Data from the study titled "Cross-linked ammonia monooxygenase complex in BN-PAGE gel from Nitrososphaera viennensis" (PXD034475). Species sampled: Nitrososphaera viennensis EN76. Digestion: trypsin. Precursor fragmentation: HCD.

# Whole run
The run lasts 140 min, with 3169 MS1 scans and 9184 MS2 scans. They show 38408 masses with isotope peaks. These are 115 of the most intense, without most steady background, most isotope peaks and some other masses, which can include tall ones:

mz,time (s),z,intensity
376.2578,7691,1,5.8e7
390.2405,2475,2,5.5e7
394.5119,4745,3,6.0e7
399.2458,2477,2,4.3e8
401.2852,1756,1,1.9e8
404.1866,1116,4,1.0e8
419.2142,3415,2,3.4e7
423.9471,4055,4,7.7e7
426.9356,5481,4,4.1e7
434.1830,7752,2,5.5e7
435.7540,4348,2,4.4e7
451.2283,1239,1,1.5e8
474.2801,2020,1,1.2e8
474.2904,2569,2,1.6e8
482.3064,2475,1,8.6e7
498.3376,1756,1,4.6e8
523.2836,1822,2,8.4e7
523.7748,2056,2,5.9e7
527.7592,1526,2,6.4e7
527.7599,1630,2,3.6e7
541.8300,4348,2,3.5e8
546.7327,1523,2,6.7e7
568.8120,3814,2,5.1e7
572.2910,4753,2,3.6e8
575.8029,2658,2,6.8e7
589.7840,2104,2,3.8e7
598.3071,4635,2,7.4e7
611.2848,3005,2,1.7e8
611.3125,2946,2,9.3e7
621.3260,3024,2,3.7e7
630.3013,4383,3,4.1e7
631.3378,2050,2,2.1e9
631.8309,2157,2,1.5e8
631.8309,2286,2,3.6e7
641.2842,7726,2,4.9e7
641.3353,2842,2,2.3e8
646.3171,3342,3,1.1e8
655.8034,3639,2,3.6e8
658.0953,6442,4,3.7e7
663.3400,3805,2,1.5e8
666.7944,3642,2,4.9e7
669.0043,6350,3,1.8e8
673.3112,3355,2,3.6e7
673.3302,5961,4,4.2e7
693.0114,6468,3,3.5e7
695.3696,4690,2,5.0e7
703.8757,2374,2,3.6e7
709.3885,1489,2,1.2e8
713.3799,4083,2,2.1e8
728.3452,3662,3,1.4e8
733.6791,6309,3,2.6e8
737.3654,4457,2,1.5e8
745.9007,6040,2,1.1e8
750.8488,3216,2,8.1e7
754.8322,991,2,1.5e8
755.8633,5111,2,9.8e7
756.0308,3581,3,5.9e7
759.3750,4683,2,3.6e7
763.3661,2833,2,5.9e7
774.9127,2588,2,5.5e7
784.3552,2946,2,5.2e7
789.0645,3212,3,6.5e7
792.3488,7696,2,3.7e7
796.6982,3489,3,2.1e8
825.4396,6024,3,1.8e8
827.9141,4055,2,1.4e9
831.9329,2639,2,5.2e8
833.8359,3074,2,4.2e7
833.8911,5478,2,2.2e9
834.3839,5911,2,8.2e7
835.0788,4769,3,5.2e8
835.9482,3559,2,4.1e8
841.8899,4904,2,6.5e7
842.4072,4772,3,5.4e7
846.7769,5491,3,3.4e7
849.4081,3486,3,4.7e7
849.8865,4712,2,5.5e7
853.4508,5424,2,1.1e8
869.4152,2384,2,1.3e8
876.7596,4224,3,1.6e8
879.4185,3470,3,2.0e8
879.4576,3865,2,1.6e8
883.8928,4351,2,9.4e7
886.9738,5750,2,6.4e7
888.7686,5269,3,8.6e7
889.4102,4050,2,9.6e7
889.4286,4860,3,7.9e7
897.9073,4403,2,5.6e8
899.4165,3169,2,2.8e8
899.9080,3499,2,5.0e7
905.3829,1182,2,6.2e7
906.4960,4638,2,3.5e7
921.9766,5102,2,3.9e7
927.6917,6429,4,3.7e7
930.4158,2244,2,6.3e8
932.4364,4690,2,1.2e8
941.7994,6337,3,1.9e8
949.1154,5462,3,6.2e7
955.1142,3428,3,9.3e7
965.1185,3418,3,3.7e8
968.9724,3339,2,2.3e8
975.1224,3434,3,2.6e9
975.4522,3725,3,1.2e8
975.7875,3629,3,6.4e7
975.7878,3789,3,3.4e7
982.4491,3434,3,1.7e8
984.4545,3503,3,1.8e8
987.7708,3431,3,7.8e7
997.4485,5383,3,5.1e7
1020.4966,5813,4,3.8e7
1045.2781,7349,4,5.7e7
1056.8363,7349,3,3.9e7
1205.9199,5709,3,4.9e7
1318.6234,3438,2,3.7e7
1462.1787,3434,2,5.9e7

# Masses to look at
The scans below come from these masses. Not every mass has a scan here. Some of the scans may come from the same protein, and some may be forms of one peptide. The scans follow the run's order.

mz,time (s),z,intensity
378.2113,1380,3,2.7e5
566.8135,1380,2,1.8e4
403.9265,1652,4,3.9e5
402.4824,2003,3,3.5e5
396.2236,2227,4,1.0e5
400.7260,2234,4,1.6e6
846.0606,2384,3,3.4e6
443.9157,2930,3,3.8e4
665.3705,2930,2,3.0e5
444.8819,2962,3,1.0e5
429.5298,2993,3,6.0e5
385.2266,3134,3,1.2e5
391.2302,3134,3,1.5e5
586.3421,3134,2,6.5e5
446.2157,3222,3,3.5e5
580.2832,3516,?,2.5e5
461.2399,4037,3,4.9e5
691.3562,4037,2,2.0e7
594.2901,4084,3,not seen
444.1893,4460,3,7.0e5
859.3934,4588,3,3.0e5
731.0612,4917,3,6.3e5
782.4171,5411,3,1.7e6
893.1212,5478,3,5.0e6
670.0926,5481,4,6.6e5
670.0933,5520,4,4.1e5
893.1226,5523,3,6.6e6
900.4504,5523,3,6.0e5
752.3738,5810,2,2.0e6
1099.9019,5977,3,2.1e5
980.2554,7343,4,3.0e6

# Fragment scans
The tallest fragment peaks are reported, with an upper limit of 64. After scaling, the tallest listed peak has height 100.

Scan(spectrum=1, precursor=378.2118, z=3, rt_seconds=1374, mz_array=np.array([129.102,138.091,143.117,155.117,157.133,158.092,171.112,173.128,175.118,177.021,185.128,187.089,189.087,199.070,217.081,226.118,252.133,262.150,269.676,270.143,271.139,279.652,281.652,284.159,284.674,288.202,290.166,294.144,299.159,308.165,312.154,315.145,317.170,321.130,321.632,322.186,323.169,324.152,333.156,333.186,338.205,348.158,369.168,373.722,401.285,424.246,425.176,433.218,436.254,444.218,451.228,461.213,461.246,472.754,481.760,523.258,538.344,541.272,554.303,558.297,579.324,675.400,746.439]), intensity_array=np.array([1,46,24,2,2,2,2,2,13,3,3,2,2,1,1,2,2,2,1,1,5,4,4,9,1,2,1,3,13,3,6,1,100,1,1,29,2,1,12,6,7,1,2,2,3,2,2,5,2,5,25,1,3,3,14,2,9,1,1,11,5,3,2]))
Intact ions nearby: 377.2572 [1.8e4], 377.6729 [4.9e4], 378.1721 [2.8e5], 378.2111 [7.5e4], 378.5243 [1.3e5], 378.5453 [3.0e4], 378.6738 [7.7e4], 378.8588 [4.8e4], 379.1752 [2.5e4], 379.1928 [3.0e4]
Assignments:
a2	143.117
y1-NH3	158.092
b2	171.112
y1	175.118
y4++	269.676
y2	288.202
y5++	338.205
y6++	373.722
y3	401.285
y7++	424.246
internal-DTAH	425.176
y8-H2O++	472.754
y8++	481.760
y4	538.344
y5	675.400
y6	746.439
Leading candidate: GIDTAHHLIR, 99%
Source protein: Xylose isomerase domain-containing protein, TIM barrel (NVIE_017840, A0A060HSB1)

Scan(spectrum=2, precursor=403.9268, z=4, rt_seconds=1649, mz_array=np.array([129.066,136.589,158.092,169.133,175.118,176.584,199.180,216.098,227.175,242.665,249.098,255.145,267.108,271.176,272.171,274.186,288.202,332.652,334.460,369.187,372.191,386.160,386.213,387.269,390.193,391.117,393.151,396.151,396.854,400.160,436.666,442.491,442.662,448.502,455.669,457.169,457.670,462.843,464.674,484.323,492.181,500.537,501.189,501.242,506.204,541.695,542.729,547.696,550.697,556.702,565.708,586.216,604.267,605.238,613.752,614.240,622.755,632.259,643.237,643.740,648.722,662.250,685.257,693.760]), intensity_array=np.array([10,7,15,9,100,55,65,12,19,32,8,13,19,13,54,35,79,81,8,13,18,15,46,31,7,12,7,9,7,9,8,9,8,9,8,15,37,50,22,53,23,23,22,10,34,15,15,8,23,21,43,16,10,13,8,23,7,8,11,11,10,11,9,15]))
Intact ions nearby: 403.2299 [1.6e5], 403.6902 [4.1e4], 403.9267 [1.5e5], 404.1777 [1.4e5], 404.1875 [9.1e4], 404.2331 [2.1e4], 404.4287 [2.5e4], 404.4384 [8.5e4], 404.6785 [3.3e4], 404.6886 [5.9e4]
Assignments:
y2++	136.589
y1-NH3	158.092
y1	175.118
a2	199.180
b2	227.175
y2-NH3	255.145
y2	272.171
y3-NH3	369.187
y3	386.213
y4	501.242
y10-H2O++	541.695
y10++	550.697
y11++	586.216
y12++	643.237
y12++ isotope	643.740
y13++	693.760
Leading candidate: LITNAGDSSNTDNPR + a calcium ion in place of two protons (+37.947 Da) (site open), 90%
Source protein: Putative 2-alkenal reductase (NVIE_011300, A0A060HP70)

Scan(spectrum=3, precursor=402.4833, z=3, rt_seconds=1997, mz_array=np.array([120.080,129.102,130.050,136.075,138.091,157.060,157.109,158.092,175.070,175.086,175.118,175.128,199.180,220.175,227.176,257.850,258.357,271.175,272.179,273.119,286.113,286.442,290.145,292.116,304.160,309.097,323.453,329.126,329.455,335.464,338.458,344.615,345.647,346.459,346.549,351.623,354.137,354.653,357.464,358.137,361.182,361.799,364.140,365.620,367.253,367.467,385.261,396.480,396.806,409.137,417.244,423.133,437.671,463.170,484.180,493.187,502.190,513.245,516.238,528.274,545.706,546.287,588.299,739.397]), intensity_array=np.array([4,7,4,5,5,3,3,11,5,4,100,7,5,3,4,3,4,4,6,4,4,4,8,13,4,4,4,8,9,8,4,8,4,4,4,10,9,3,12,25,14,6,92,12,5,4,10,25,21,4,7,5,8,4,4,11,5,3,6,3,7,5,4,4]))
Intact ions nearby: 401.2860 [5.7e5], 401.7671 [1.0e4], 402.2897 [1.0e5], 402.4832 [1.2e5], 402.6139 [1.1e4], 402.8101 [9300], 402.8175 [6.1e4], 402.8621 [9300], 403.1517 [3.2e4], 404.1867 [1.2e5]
Assignments:
Imm-F	120.080
y1-H2O	157.109
y1-NH3	158.092
a2	175.070
y1	175.118
y2-NH3	273.119
y2	290.145
y7+++	292.116
y3	361.182
y9+++	364.140
precursor-H2O+++	396.480
precursor-NH3+++	396.806
y7++	437.671
y8-H2O++	493.187
y8++	502.190
y9++	545.706
Leading candidate: DSEQFAEADR plus a calcium ion in place of two protons (+37.947 Da), site not determined, 90%
Source protein: Chaperone protein DnaK (dnaK, A0A060HMF2)

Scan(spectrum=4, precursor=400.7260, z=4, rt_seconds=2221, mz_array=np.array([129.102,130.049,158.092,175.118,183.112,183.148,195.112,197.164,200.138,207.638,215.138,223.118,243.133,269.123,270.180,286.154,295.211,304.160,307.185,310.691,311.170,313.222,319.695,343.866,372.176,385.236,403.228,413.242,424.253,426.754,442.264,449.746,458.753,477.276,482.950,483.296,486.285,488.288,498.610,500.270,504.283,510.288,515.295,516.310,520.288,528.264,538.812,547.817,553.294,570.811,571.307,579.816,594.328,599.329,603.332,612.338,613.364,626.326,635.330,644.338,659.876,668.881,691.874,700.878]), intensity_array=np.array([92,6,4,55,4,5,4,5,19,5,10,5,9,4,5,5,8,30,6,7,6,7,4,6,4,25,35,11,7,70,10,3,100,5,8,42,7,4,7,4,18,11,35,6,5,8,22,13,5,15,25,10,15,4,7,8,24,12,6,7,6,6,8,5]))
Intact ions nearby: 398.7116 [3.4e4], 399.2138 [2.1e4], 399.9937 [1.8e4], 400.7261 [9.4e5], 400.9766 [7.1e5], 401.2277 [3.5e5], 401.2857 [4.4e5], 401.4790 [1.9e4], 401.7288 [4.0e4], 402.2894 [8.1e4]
Assignments:
y1-NH3	158.092
y1	175.118
b2-NH3	183.112
b2	200.138
internal-LE-CO	215.138
internal-LE	243.133
b5++	286.154
b3-H2O	295.211
y2	304.160
y5++	307.185
b3	313.222
y8+++	343.866
internal-LEE	372.176
y6++	385.236
y3	403.228
b4-H2O	424.253
y7-CH4SO++	426.754
b4	442.264
y7-H2O++	449.746
y7++	458.753
y8-CH4SO++	483.296
internal-KLEE	500.270
y12+++	510.288
y8++	515.295
y4	516.310
y9-CH4SO++	547.817
b5-H2O	553.294
y9-H2O++	570.811
b5	571.307
y9++	579.816
b10++	599.329
y10-CH4SO++	612.338
y5	613.364
y10-H2O++	635.330
y10++	644.338
y11-CH4SO++	668.881
y11-H2O++	691.874
y11++	700.878
Leading candidate: AKLEELM[+15.9949]RPIVER, 99%
Source protein: Chaperone protein DnaK (dnaK, A0A060HMF2)

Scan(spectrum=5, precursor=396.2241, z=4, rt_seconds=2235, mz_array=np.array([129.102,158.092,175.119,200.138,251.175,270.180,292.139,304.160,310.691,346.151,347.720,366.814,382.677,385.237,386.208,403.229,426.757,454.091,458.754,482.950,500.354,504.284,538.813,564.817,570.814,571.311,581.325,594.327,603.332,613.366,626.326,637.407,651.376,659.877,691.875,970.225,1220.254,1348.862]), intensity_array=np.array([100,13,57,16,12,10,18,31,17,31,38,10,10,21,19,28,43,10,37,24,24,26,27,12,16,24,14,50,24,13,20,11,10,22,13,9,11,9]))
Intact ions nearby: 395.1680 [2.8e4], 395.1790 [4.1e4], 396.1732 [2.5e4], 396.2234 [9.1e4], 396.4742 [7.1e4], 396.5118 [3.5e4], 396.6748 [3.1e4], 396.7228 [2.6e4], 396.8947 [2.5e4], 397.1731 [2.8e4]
Relative to scan 4, the neutral mass is about 18.01 Da lighter. The peaks in common include that scan's b2, y1, y2, y3, y5, y6++ and y7++. Moved by the same mass, divided by the ion's charge: that scan's y9++ to 570.814, y11++ to 691.875, y12+++ to 504.284.
Assignments:
y1-NH3	158.092
y1	175.119
b2	200.138
y2	304.160
y6++	385.237
y3	403.229
y7-CH4SO++	426.757
y7++	458.754
y12+++	504.284
y9-CH4SO++	538.813
y9++	570.814
b10-H2O++	581.325
y5	613.366
y10-H2O++	626.326
y11-CH4SO++	659.877
y11++	691.875
Leading candidate: AKLEE[-18.0106]LM[+15.9949]RPIVER, 65%
Source protein: Chaperone protein DnaK (dnaK, A0A060HMF2), if the peptide is right

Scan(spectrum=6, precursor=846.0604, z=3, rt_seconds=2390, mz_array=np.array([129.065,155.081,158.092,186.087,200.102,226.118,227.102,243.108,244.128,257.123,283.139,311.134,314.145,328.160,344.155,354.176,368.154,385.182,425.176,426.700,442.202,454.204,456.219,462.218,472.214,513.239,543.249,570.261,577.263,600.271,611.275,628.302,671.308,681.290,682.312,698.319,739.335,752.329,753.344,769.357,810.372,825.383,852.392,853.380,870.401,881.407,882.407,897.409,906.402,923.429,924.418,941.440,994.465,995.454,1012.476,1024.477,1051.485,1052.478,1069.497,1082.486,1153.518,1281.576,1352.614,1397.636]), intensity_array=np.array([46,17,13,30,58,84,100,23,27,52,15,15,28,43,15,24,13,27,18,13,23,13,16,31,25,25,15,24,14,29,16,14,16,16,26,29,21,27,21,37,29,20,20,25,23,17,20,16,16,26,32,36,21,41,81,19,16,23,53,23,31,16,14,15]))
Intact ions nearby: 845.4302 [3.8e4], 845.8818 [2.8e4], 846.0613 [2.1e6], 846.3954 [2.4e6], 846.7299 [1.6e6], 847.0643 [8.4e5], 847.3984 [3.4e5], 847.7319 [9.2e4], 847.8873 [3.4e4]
Assignments:
internal-AG	129.065
internal-GP	155.081
a2	158.092
b2	186.087
internal-AQ	200.102
y2-H2O	226.118
y2-NH3	227.102
b3	243.108
y2	244.128
internal-QQ	257.123
internal-GPQ	283.139
b4	314.145
internal-AQQ	328.160
internal-QASG	344.155
y4-H2O	354.176
internal-QQQ	385.182
b5-NH3	425.176
b5	442.202
internal-AQQQ	456.219
b6	570.261
y8-NH3	611.275
y8	628.302
b7-NH3	681.290
b7	698.319
b8-NH3	752.329
b8	769.357
b9-H2O	852.392
b9-NH3	853.380
b9	870.401
y11-NH3	897.409
b10-H2O	923.429
b10-NH3	924.418
b10	941.440
b11-H2O	994.465
b11-NH3	995.454
b11	1012.476
y12-H2O	1024.477
b12-H2O	1051.485
b12-NH3	1052.478
b12	1069.497
y16-H2O	1352.614
b16	1397.636
Leading candidate: NAGAQQQATAAGPSSGPQQASGGAAGAQP, 99%
Source protein: Chaperone protein DnaK (dnaK, A0A060HMF2)

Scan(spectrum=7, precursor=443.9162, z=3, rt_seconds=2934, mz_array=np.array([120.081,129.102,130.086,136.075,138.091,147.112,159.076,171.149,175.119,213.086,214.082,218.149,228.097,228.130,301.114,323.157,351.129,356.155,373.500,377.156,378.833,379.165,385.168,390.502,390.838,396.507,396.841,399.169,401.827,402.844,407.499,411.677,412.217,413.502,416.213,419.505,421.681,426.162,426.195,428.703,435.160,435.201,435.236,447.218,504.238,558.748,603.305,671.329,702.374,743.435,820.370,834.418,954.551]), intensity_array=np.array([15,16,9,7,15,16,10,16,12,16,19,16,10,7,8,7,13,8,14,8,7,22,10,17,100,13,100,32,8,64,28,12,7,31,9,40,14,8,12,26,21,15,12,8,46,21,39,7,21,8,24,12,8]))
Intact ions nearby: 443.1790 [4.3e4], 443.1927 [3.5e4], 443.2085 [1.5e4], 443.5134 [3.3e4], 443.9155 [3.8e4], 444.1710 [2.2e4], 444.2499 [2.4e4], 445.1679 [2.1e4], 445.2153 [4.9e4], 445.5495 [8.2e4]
Assignments:
a2	129.102
y1-NH3	130.086
y1	147.112
y2	218.149
b5	416.213
y4	447.218
y5	504.238
y6	603.305
y7	702.374
Leading candidate: VGTSALVVVGNDAK, 99%
Source protein: 50S ribosomal protein L4p (rpl4p, A0A060HNB3)

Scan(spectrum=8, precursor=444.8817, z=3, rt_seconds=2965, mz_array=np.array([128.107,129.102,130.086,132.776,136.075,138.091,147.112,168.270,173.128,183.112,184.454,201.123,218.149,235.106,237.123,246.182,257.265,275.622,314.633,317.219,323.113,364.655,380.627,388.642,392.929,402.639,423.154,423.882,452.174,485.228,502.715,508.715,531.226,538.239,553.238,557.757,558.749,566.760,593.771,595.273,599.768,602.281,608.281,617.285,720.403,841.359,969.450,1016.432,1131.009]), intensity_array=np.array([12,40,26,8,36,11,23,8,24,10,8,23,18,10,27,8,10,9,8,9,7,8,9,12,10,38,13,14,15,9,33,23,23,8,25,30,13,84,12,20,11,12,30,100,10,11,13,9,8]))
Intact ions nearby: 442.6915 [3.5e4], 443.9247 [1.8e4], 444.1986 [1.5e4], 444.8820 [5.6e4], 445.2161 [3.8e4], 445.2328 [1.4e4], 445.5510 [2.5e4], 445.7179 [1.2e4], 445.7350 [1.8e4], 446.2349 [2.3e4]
Assignments:
y1-H2O	129.102
y1-NH3	130.086
Imm-Y	136.075
y1	147.112
a2	173.128
b2-H2O	183.112
b2	201.123
y2	218.149
y3	317.219
y9++	485.228
y10-H2O++	557.757
y10++	566.760
y11-H2O++	608.281
y11++	617.285
y9	969.450
b9	1016.432
Leading candidate: VTYGESEVLVAK and a calcium ion in place of two protons (+37.947 Da), position not fixed by the fragments, 90%
Source protein: Stomatin-like protein (NVIE_014050, A0A060HG84)

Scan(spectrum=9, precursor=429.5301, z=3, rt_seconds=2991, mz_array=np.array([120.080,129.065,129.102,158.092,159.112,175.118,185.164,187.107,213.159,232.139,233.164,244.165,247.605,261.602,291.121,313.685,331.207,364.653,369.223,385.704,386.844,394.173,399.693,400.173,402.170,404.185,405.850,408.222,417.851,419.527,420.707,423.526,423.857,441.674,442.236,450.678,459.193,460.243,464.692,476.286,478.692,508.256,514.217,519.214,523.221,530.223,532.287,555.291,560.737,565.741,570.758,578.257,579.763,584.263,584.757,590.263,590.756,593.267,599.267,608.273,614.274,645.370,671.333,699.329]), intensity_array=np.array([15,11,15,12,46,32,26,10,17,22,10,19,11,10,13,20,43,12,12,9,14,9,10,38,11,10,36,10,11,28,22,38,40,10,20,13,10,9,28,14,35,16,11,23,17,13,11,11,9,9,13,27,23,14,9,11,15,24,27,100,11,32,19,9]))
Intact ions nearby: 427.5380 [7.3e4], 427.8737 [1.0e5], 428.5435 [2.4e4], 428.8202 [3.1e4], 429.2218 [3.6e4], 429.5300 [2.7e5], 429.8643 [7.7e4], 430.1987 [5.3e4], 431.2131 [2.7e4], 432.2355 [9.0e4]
Assignments:
Imm-F	120.080
b2	129.065
y1-NH3	158.092
y1	175.118
y2	232.139
y3	331.207
y10+++	386.844
y7++	402.170
y11+++	405.850
precursor-H2O+++	423.526
precursor-NH3+++	423.857
y8-NH3++	450.678
y8++	459.193
y9-H2O++	514.217
y9++	523.221
y10-H2O++	570.758
y10++	579.763
y11-H2O++	599.267
y11++	608.273
Leading candidate: AGLQNSAFEVGR, carrying a calcium ion in place of two protons (+37.947 Da) at an undetermined site, 90%
Source protein: Putative 2-alkenal reductase (NVIE_011300, A0A060HP70)

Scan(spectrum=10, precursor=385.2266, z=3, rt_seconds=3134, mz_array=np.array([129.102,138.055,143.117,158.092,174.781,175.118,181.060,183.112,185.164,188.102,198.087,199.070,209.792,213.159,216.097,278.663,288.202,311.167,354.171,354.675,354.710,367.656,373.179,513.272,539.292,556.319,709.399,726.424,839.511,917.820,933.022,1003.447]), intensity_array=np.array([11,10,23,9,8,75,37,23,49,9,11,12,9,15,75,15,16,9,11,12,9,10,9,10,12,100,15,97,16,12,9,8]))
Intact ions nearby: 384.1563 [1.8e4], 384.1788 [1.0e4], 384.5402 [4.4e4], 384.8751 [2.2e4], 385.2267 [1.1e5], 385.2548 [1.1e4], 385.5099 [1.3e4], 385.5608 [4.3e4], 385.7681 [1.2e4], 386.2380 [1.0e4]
Assignments:
y1-NH3	158.092
y1	175.118
internal-VI-CO	185.164
a2	188.102
b2-H2O	198.087
b2-NH3	199.070
internal-VI	213.159
b2	216.097
y5++	278.663
y2	288.202
y7-H2O++	354.710
y5-NH3	539.292
y5	556.319
y7-NH3	709.399
y7	726.424
y8	839.511
Leading candidate: SQVIGINT[-18.0106]AIR, 85%
Source protein: Putative 2-alkenal reductase (NVIE_011300, A0A060HP70)

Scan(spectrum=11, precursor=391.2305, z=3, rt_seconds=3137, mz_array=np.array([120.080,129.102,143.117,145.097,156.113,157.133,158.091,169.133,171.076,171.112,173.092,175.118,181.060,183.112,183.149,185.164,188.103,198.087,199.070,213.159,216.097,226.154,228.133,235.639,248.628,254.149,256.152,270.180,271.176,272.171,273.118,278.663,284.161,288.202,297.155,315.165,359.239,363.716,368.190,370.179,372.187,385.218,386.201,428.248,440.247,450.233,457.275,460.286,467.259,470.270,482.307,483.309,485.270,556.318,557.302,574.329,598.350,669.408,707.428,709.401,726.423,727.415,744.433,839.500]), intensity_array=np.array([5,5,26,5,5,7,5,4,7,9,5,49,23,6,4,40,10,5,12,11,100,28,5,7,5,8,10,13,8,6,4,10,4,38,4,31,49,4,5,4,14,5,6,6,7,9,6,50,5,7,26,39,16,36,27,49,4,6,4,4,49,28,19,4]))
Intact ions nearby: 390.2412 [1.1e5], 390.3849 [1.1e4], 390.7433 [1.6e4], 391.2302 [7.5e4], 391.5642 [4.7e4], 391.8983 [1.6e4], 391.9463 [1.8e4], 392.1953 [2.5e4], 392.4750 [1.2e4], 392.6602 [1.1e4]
Against scan 10, this peptide measures about 18.01 Da heavier. Shared peaks include scan 10's b2, y1 and y2. Shifted by that mass: that scan's y5 to 574.329, y7 to 744.433.
Assignments:
internal-IG-CO	143.117
internal-TA-CO	145.097
y1-NH3	158.091
internal-IG	171.112
internal-TA	173.092
y1	175.118
internal-VI-CO	185.164
a2	188.103
b2-H2O	198.087
b2-NH3	199.070
internal-VI	213.159
b2	216.097
internal-QV	228.133
internal-VIG	270.180
y2-NH3	271.176
y5-H2O++	278.663
y2	288.202
b3-H2O	297.155
b3	315.165
y3	359.239
y7-H2O++	363.716
internal-GINT	386.201
b4	428.248
a5	457.275
y4	460.286
b5-H2O	467.259
b5	485.270
y5-H2O	556.318
y5-NH3	557.302
y5	574.329
b6	598.350
y6-H2O	669.408
y7-H2O	726.423
y7	744.433
y8-H2O	839.500
Leading candidate: SQVIGINTAIR, 99%
Source protein: Putative 2-alkenal reductase (NVIE_011300, A0A060HP70)

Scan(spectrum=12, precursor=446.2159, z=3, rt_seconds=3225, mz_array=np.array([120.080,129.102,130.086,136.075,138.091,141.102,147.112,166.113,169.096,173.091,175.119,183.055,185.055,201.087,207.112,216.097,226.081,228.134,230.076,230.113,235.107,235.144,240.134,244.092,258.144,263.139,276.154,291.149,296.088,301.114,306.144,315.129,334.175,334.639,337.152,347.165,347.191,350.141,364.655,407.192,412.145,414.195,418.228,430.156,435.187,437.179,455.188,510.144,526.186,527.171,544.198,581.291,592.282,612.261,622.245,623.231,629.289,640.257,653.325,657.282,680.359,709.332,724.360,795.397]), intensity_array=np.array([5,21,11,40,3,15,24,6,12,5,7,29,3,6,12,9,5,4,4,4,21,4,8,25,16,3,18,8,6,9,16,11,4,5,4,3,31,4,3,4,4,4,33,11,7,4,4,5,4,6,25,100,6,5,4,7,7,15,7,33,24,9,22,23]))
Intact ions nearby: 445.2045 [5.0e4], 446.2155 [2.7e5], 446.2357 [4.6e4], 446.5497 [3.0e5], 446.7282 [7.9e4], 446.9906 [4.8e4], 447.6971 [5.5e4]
Assignments:
y1-H2O	129.102
y1-NH3	130.086
Imm-Y	136.075
y1	147.112
internal-EA-CO	173.091
internal-EA	201.087
internal-YA-CO	207.112
a2	216.097
b2-H2O	226.081
internal-NL	228.134
internal-DN	230.076
internal-YA	235.107
internal-VY-CO	235.144
b2	244.092
y2-H2O	258.144
internal-VY	263.139
y2	276.154
y5++	291.149
internal-ADN	301.114
internal-YAA	306.144
b3	315.129
internal-VYA	334.175
y3	347.191
b4-H2O	412.145
internal-ADNL	414.195
y4	418.228
b4	430.156
internal-YAAE	435.187
b5-H2O	526.186
b5-NH3	527.171
b5	544.198
y5	581.291
a6	629.289
b6-NH3	640.257
b6	657.282
y6	680.359
Leading candidate: NEADNLVYAAEK, 99%
Source protein: Chaperone protein DnaK (dnaK, A0A060HMF2)

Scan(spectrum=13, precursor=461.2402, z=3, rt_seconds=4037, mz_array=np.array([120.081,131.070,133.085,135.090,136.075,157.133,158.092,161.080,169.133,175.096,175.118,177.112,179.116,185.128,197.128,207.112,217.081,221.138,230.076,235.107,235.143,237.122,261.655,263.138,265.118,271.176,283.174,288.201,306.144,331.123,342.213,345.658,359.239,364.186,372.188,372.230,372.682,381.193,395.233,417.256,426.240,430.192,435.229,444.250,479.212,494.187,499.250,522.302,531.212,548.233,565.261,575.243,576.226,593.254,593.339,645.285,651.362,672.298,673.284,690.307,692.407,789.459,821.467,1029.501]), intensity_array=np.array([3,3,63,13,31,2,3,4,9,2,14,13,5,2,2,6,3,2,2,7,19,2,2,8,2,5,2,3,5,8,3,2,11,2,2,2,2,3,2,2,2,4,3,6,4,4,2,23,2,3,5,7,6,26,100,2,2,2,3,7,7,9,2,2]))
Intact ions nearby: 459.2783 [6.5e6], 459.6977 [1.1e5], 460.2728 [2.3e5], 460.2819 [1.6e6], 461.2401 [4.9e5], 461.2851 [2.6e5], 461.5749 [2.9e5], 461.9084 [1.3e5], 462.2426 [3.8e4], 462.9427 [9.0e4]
Assignments:
Imm-Y	136.075
internal-AL-CO	157.133
y1-NH3	158.092
internal-PV-CO	169.133
y1	175.118
internal-AL	185.128
internal-PV	197.128
internal-AY-CO	207.112
internal-TD	217.081
internal-DN	230.076
internal-AY	235.107
a2	235.143
internal-YT-CO	237.122
y4++	261.655
b2	263.138
internal-YT	265.118
y2-NH3	271.176
y2	288.201
internal-AYA	306.144
internal-TDN	331.123
y3-NH3	342.213
y3	359.239
b3	364.186
y7++	395.233
b4	479.212
internal-YTDN	494.187
y4	522.302
a5	565.261
b5-H2O	575.243
b5-NH3	576.226
b5	593.254
y5	593.339
b6-H2O	672.298
b6-NH3	673.284
b6	690.307
y6	692.407
y7	789.459
Leading candidate: VYTDNPVAYALR, 99%
Source protein: Stomatin-like protein (NVIE_014050, A0A060HG84)

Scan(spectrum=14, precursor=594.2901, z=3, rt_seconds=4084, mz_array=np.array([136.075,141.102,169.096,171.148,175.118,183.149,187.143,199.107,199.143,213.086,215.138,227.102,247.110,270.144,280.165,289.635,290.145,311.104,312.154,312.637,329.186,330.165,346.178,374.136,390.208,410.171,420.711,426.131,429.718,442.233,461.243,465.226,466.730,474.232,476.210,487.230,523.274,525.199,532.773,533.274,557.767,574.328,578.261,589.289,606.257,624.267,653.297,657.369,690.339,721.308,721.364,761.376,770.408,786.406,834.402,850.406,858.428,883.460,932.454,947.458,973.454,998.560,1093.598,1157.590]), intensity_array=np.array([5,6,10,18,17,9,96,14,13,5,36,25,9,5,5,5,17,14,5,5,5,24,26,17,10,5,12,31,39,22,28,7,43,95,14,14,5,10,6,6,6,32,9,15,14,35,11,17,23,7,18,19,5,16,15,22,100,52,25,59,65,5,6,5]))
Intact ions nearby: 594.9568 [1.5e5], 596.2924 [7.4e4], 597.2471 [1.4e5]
Assignments:
Imm-Y	136.075
a2	171.148
y1	175.118
b2	199.143
b3	346.178
internal-PEM[+15.9949]	374.136
y3	390.208
internal-VM[+15.9949]Y	410.171
internal-M[+15.9949]YD	426.131
y8-CH4SO++	442.233
y4	461.243
y8-H2O++	465.226
y8++	474.232
internal-VM[+15.9949]YD	525.199
y5	574.328
b5-H2O	606.257
b5	624.267
y6-CH4SO	657.369
y6	721.364
b7-CH4SO	770.408
y7-CH4SO	786.406
b7	834.402
y7	850.406
y8-CH4SO	883.460
y8	947.458
y10-CH4SO	1093.598
y10	1157.590
Leading candidate: VVM[+15.9949]YDPLPEM[+15.9949]LANTR, 99%
Source protein: Putative ubiquinone/menaquinone biosynthesis methyltransferase UbiE (ubiE2, A0A060HGL7)

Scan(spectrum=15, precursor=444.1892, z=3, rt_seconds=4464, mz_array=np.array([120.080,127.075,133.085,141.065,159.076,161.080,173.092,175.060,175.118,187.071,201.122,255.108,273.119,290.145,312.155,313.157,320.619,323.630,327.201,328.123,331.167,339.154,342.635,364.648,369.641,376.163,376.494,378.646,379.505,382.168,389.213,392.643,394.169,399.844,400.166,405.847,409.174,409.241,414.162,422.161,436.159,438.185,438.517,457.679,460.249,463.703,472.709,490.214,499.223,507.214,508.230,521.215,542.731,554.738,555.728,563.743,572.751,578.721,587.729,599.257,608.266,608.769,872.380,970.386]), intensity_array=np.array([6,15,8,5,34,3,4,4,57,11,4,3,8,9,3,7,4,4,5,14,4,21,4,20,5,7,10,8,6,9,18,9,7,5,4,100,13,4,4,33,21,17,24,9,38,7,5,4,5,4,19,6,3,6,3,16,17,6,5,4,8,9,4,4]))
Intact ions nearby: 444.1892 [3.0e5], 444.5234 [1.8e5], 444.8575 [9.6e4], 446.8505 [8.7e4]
Assignments:
Imm-F	120.080
a2	159.076
y1	175.118
b2	187.071
y2-NH3	273.119
y2	290.145
y9+++	339.154
y6++	342.635
y10+++	382.168
y3	389.213
y11+++	405.847
precursor-H2O+++	438.185
precursor-NH3+++	438.517
y4	460.249
y8-H2O++	463.703
y8++	472.709
y9-H2O++	499.223
y9++	508.230
y10-H2O++	563.743
y10++	572.751
y11-H2O++	599.257
y11++	608.266
y11++ isotope	608.769
Leading candidate: DAEAFLGEAVDR plus a calcium ion in place of two protons (+37.947 Da), site not determined, 90%
Source protein: Chaperone protein DnaK (dnaK, A0A060HMF2)

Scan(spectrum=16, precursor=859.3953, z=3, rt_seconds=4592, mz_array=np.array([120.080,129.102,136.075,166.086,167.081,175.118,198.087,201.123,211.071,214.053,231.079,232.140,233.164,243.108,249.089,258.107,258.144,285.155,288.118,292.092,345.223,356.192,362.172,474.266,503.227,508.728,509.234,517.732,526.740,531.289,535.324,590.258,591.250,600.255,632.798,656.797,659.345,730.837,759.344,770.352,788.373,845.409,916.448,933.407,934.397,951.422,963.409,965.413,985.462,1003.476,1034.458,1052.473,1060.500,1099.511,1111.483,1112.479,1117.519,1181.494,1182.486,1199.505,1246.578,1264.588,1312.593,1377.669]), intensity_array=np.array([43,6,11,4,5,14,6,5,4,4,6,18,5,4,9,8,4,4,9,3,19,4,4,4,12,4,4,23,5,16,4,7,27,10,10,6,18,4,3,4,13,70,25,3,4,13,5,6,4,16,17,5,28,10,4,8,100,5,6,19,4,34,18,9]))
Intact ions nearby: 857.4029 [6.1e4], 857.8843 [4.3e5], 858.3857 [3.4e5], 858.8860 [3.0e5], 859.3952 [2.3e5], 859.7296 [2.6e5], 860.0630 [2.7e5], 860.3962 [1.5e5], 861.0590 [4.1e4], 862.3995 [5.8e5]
Assignments:
Imm-F	120.080
Imm-Y	136.075
y1	175.118
internal-TM[+15.9949]-H2O	231.079
y2	232.140
internal-GNA	243.108
internal-TM[+15.9949]	249.089
internal-EQ	258.107
b3	285.155
y3	345.223
b4	356.192
internal-PTY	362.172
y4	474.266
b5	503.227
y5	531.289
b6	590.258
y13++	632.798
y6	659.345
b8-H2O	770.352
y8	845.409
y9	916.448
b9-H2O	933.407
b9-NH3	934.397
b9	951.422
y10-H2O	985.462
y10	1003.476
b10-H2O	1034.458
b10	1052.473
y11	1060.500
y12-H2O	1099.511
y12	1117.519
b11-H2O	1181.494
b11-NH3	1182.486
b11	1199.505
y13-H2O	1246.578
y13	1264.588
b12	1312.593
y14	1377.669
Leading candidate: IGNAM[+15.9949]SPTYTM[+15.9949]LFGGSAGEQGELGR, 99%
Source protein: Putative ferredoxin-dependent sulfite reductase (sir, A0A060HMR1)

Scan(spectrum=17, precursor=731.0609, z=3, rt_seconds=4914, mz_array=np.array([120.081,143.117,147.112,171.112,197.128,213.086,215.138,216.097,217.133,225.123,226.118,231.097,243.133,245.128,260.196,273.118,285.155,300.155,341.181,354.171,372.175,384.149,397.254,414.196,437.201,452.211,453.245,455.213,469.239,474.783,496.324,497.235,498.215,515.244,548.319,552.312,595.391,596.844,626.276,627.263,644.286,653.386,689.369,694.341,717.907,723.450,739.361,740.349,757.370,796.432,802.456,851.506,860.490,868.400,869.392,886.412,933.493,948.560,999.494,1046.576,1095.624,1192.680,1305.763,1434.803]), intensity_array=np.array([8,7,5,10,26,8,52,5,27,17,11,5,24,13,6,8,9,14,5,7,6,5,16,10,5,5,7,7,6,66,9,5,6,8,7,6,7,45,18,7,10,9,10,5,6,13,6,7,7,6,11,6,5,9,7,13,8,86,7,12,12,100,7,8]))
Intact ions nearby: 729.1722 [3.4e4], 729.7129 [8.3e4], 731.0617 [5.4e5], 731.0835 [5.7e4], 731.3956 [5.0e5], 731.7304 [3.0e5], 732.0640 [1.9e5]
Assignments:
Imm-F	120.081
internal-GI-CO	143.117
y1	147.112
internal-GI	171.112
internal-ET-H2O	213.086
a2	215.138
internal-TN	216.097
internal-PF-CO	217.133
b2-H2O	225.123
internal-PQ	226.118
internal-ET	231.097
b2	243.133
internal-PF	245.128
y2	260.196
internal-TNG	273.118
internal-NGI	285.155
internal-GIE	300.155
b3	372.175
y3	397.254
internal-NGIE	414.196
internal-PQQV	453.245
b4-H2O	455.213
y8++	474.783
y4	496.324
y9++	548.319
internal-PQQVV	552.312
y5	595.391
y10++	596.844
b6-H2O	626.276
b6-NH3	627.263
b6	644.286
y11++	653.386
internal-PQQVVH	689.369
y12++	717.907
y6	723.450
b7-H2O	739.361
b7-NH3	740.349
b7	757.370
y7	851.506
b8-H2O	868.400
b8-NH3	869.392
b8	886.412
y8	948.560
b9	999.494
y9	1095.624
y10	1192.680
y11	1305.763
y12	1434.803
Leading candidate: ELETNGIEIPFPQQVVHIK, 99%
Source protein: Putative mechanosensitive ion channel MscS (mscS, A0A060HKT3)

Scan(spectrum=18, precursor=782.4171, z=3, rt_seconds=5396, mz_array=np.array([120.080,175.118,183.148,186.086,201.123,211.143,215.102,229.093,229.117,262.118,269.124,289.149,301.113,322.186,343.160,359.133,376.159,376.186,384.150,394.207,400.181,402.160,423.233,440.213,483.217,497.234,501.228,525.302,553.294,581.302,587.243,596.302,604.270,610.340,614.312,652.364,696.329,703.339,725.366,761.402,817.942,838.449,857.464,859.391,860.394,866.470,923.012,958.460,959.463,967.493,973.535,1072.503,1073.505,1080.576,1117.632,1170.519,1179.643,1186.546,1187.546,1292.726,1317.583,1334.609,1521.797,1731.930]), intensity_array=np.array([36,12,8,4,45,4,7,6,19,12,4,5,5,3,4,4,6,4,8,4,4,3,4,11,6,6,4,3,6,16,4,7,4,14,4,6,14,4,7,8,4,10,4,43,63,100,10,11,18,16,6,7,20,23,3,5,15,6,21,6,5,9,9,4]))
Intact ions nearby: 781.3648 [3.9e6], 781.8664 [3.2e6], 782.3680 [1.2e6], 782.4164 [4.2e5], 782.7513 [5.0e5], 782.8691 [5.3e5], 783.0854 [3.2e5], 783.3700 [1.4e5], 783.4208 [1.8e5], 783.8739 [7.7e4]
Assignments:
y1	175.118
b2	215.102
internal-DGQ	301.113
internal-LGGD	343.160
b4	400.181
internal-DGQT	402.160
internal-PLGGD	440.213
b5-H2O	483.217
b5	501.228
internal-PLGGDI	553.294
b6-H2O	596.302
y5	610.340
b6	614.312
y6	725.366
y14++	761.402
y15++	817.942
y7	838.449
y16-H2O++	857.464
y16++	866.470
y17++	923.012
y8	967.493
y18++	973.535
y9	1080.576
y10	1179.643
y11	1292.726
y14	1521.797
y16	1731.930
Leading candidate: VDGQTIPLGGDIVLELDGHQIR, 99%
Source protein: Putative 2-alkenal reductase (NVIE_011300, A0A060HP70)

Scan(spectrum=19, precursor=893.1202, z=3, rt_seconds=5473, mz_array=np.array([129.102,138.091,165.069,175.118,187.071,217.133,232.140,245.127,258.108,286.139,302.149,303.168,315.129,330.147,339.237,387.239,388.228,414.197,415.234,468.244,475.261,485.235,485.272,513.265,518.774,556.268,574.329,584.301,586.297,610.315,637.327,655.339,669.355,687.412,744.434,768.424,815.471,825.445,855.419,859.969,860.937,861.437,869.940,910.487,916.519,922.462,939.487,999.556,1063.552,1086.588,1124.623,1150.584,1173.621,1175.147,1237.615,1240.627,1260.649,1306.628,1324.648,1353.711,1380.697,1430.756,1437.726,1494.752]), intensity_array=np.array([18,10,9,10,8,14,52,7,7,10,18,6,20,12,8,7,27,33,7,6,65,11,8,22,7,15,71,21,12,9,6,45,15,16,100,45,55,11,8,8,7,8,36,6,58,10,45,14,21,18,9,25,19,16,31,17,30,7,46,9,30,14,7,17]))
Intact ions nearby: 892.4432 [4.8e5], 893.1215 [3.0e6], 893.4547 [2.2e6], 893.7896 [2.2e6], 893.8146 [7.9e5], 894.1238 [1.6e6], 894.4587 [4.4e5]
Assignments:
a2	129.102
y1	175.118
internal-GE	187.071
internal-PF-CO	217.133
y2	232.140
internal-PF	245.127
internal-EQ	258.108
b3	286.139
internal-PFG	302.149
internal-GEQ	315.129
y4	388.228
b4	414.197
internal-PFGL	415.234
y5	475.261
a5	485.272
b5	513.265
y6	574.329
b6	584.301
b7-H2O	637.327
b7	655.339
y7	687.412
y8	744.434
b8	768.424
y9	815.471
b9	825.445
y18-H2O++	860.937
y18-H2O++ isotope	861.437
y18++	869.940
y10	916.519
b10-NH3	922.462
b10	939.487
y11-CH4SO	999.556
y11	1063.552
y12-CH4SO	1086.588
y12	1150.584
y13-CH4SO	1173.621
y13	1237.615
b13	1240.627
y14-CH4SO	1260.649
y14-H2O	1306.628
y14	1324.648
b14	1353.711
y16-CH4SO	1430.756
y15	1437.726
y16	1494.752
Leading candidate: VGEQVAAIGNPFGLSSSM[+15.9949]TAGIVSGVGR, 99%
Source protein: Putative 2-alkenal reductase (NVIE_011300, A0A060HP70)

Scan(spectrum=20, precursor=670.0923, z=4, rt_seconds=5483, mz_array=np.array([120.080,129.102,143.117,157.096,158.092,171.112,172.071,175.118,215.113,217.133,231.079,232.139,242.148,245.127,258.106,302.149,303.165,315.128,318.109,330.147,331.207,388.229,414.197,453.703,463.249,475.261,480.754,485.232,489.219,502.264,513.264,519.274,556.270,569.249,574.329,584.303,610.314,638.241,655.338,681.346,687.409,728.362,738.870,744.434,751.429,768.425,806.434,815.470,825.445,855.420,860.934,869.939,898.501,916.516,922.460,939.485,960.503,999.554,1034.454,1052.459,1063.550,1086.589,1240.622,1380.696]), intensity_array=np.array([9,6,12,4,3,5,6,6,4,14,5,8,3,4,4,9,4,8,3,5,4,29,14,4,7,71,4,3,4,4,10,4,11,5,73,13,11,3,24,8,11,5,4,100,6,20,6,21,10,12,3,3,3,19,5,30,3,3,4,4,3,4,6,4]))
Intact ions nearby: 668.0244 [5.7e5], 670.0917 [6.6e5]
The same neutral mass as scan 19, in a different charge state and at about the same time. The peaks in common include that scan's y5, y6, y7, y8, y9, y10, y11 and y18++.
Assignments:
Imm-F	120.080
a2	129.102
internal-VA-CO	143.117
b2	157.096
y1-NH3	158.092
internal-VA	171.112
internal-GN	172.071
y1	175.118
y2-NH3	215.113
internal-PF-CO	217.133
y2	232.139
internal-VAA	242.148
internal-PF	245.127
internal-EQ	258.106
internal-PFG	302.149
internal-GEQ	315.128
y3	331.207
y4	388.229
b4	414.197
y5	475.261
internal-PFGLS	502.264
b5	513.264
y6	574.329
b6	584.303
b7	655.338
y7	687.409
y16-H2O++	738.870
y8	744.434
b8	768.425
y9	815.470
b9	825.445
y18-H2O++	860.934
y18++	869.939
y10-H2O	898.501
y10	916.516
b10-NH3	922.460
b10	939.485
y11-CH4SO	999.554
y11	1063.550
y12-CH4SO	1086.589
b13	1240.622
Leading candidate: VGEQVAAIGNPFGLSSSM[+15.9949]TAGIVSGVGR, 99%
Source protein: Putative 2-alkenal reductase (NVIE_011300, A0A060HP70)

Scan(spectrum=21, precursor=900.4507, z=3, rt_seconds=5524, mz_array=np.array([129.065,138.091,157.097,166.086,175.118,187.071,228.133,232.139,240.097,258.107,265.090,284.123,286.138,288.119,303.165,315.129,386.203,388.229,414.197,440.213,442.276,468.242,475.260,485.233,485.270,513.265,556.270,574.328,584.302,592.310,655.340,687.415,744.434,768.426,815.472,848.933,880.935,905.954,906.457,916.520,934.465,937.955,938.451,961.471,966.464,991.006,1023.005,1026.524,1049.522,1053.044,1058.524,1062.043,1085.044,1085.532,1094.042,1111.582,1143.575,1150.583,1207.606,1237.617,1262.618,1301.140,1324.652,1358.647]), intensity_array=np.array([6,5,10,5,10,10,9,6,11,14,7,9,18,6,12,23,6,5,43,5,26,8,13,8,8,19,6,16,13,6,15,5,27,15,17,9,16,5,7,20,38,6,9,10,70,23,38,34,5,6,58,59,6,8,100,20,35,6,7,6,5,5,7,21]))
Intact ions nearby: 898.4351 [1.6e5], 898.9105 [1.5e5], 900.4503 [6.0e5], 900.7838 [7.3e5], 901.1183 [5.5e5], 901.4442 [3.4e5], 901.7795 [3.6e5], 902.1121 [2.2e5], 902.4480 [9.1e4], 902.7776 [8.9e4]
Assignments: no assignments
Leading candidate: no confident match

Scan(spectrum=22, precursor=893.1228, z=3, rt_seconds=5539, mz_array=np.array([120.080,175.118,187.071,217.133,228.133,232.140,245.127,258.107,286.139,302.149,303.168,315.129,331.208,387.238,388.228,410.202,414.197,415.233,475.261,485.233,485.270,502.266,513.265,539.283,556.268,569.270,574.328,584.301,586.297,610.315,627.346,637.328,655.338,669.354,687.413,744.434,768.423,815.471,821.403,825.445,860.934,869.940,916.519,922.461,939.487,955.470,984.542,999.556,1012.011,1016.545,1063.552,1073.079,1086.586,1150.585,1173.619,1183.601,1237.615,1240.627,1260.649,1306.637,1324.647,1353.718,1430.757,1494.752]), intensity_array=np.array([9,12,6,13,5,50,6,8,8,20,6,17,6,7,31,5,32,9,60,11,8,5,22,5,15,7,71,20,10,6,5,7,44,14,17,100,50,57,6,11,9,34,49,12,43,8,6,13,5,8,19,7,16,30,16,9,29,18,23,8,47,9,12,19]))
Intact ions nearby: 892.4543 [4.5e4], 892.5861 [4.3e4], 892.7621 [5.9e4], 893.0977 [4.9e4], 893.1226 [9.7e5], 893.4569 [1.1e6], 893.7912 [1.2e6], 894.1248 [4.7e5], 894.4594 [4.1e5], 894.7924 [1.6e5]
Same neutral mass as scan 20, in a different charge state. Recurring here: that scan's y5, y6, y7, y8, y9, y10, y11 and y18++.
Assignments:
Imm-F	120.080
y1	175.118
internal-GE	187.071
internal-PF-CO	217.133
internal-QV	228.133
y2	232.140
internal-PF	245.127
internal-EQ	258.107
b3	286.139
internal-PFG	302.149
internal-GEQ	315.129
y3	331.208
y4	388.228
b4	414.197
internal-PFGL	415.233
y5	475.261
a5	485.270
internal-PFGLS	502.266
b5	513.265
y6	574.328
b6	584.301
a7	627.346
b7-H2O	637.328
b7	655.338
y7	687.413
y8	744.434
b8	768.423
y9	815.471
b9	825.445
y18-H2O++	860.934
y18++	869.940
y10	916.519
b10-NH3	922.461
b10	939.487
y20++	955.470
y11-CH4SO	999.556
y21++	1012.011
y11	1063.552
y12-CH4SO	1086.586
y12	1150.585
y13-CH4SO	1173.619
b12	1183.601
y13	1237.615
b13	1240.627
y14-CH4SO	1260.649
y14-H2O	1306.637
y14	1324.647
b14	1353.718
y16-CH4SO	1430.757
y16	1494.752
Leading candidate: VGEQVAAIGNPFGLSSSM[+15.9949]TAGIVSGVGR, 99%
Source protein: Putative 2-alkenal reductase (NVIE_011300, A0A060HP70)

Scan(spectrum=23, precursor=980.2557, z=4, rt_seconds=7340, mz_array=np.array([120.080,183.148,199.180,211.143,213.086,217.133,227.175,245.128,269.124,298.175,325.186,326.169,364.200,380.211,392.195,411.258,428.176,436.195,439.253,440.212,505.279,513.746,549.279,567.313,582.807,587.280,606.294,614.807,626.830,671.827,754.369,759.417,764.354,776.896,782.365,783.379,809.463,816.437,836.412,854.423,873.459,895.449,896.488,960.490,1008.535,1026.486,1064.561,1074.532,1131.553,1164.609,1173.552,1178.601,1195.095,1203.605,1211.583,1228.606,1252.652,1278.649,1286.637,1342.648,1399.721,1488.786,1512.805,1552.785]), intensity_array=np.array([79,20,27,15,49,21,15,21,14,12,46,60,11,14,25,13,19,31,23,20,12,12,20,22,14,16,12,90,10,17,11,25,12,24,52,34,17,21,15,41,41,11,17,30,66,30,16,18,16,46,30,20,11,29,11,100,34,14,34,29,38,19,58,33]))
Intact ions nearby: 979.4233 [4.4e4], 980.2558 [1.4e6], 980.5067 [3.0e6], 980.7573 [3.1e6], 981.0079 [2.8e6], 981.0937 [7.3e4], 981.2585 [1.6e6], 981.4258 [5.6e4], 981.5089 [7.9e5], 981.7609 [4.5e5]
Assignments:
Imm-F	120.080
internal-IP-CO	183.148
a2	199.180
internal-IP	211.143
internal-PD	213.086
internal-PF-CO	217.133
b2	227.175
internal-PF	245.128
internal-NPG	269.124
internal-IPS	298.175
internal-PIN	325.186
internal-IPD	326.169
y6++	380.211
internal-PFF	392.195
b4	411.258
internal-PSQD	428.176
y3	436.195
internal-IPDI	439.253
internal-LPFF	505.279
y4	549.279
internal-PDIIQ	567.313
y12-CH4SO++	582.807
y12-NH3++	606.294
y12++	614.807
y13++	671.827
y6	759.417
y15++	776.896
y8-CH4SO	809.463
y7	816.437
y8	873.459
b9	895.449
y9-CH4SO	896.488
y9	960.490
b10	1008.535
y10	1074.532
y11	1131.553
y12-CH4SO	1164.609
y23-NH3++	1195.095
y23++	1203.605
y12-NH3	1211.583
y12	1228.606
b12	1252.652
y13-CH4SO	1278.649
y13	1342.648
b13	1399.721
y15-CH4SO	1488.786
b14	1512.805
y15	1552.785
Leading candidate: LIPSQDSGPLPFFIPDIIQTDAPINPGNSGGPLLNM[+15.9949]R, 99%
Source protein: Putative 2-alkenal reductase (NVIE_011300, A0A060HP70)

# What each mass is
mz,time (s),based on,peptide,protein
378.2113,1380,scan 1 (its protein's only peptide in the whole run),GIDTAHHLIR,"Xylose isomerase domain-containing protein, TIM barrel (A0A060HSB1) (rests on one peptide)"
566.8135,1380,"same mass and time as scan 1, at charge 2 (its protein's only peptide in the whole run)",GIDTAHHLIR,"Xylose isomerase domain-containing protein, TIM barrel (A0A060HSB1) (rests on one peptide)"
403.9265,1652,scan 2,LITNAGDSSNTDNPR + a calcium ion in place of two protons (+37.947 Da) (site open),Putative 2-alkenal reductase (A0A060HP70)
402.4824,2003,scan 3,"DSEQFAEADR, carrying a calcium ion in place of two protons (+37.947 Da) at an undetermined site",dnaK
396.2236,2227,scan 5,AKLEE[-18.0106]LM[+15.9949]RPIVER (uncertain),"dnaK, if the peptide is right"
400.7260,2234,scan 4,AKLEELM[+15.9949]RPIVER,dnaK
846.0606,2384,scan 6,NAGAQQQATAAGPSSGPQQASGGAAGAQP,dnaK
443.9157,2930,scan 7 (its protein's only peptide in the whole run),VGTSALVVVGNDAK,rpl4p (rests on one peptide)
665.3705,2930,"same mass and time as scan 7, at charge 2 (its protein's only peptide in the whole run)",VGTSALVVVGNDAK,rpl4p (rests on one peptide)
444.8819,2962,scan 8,VTYGESEVLVAK + a calcium ion in place of two protons (+37.947 Da) (site open),Stomatin-like protein (A0A060HG84)
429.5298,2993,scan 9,AGLQNSAFEVGR with a calcium ion in place of two protons (+37.947 Da); the site is not settled,Putative 2-alkenal reductase (A0A060HP70)
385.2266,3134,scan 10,SQVIGINT[-18.0106]AIR,Putative 2-alkenal reductase (A0A060HP70)
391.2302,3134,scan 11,SQVIGINTAIR,Putative 2-alkenal reductase (A0A060HP70)
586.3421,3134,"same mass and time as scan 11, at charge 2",SQVIGINTAIR,Putative 2-alkenal reductase (A0A060HP70)
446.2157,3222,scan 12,NEADNLVYAAEK,dnaK
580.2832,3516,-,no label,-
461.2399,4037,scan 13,VYTDNPVAYALR,Stomatin-like protein (A0A060HG84)
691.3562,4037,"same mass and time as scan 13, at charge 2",VYTDNPVAYALR,Stomatin-like protein (A0A060HG84)
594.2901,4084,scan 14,VVM[+15.9949]YDPLPEM[+15.9949]LANTR,ubiE2
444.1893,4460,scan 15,DAEAFLGEAVDR + a calcium ion in place of two protons (+37.947 Da) (site open),dnaK
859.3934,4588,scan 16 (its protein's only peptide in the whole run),IGNAM[+15.9949]SPTYTM[+15.9949]LFGGSAGEQGELGR,sir (rests on one peptide)
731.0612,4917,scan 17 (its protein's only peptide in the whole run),ELETNGIEIPFPQQVVHIK,mscS (rests on one peptide)
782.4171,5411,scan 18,VDGQTIPLGGDIVLELDGHQIR,Putative 2-alkenal reductase (A0A060HP70)
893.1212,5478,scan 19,VGEQVAAIGNPFGLSSSM[+15.9949]TAGIVSGVGR,Putative 2-alkenal reductase (A0A060HP70)
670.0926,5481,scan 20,VGEQVAAIGNPFGLSSSM[+15.9949]TAGIVSGVGR,Putative 2-alkenal reductase (A0A060HP70)
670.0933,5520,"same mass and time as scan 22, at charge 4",VGEQVAAIGNPFGLSSSM[+15.9949]TAGIVSGVGR,Putative 2-alkenal reductase (A0A060HP70)
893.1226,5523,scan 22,VGEQVAAIGNPFGLSSSM[+15.9949]TAGIVSGVGR,Putative 2-alkenal reductase (A0A060HP70)
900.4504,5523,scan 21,no label,-
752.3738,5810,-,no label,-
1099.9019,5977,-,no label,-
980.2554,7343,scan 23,LIPSQDSGPLPFFIPDIIQTDAPINPGNSGGPLLNM[+15.9949]R,Putative 2-alkenal reductase (A0A060HP70)

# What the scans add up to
- Scans 2, 9, 10, 11, 18, 19, 20, 22 and 23: 6 peptides of Putative 2-alkenal reductase (NVIE_011300, A0A060HP70). These scans cover residues 41-67, 180-255 and 339-360 of its 406 residues.
- Scans 3, 4, 6, 12 and 15: 5 peptides of Chaperone protein DnaK (dnaK, A0A060HMF2). These scans cover residues 106-117, 280-292, 496-505, 515-526 and 584-612 of its 612 residues. Scan 5 may belong here too.
- Scans 8 and 13: 2 peptides of Stomatin-like protein (NVIE_014050, A0A060HG84). These scans cover residues 228-239 and 247-258 of its 318 residues.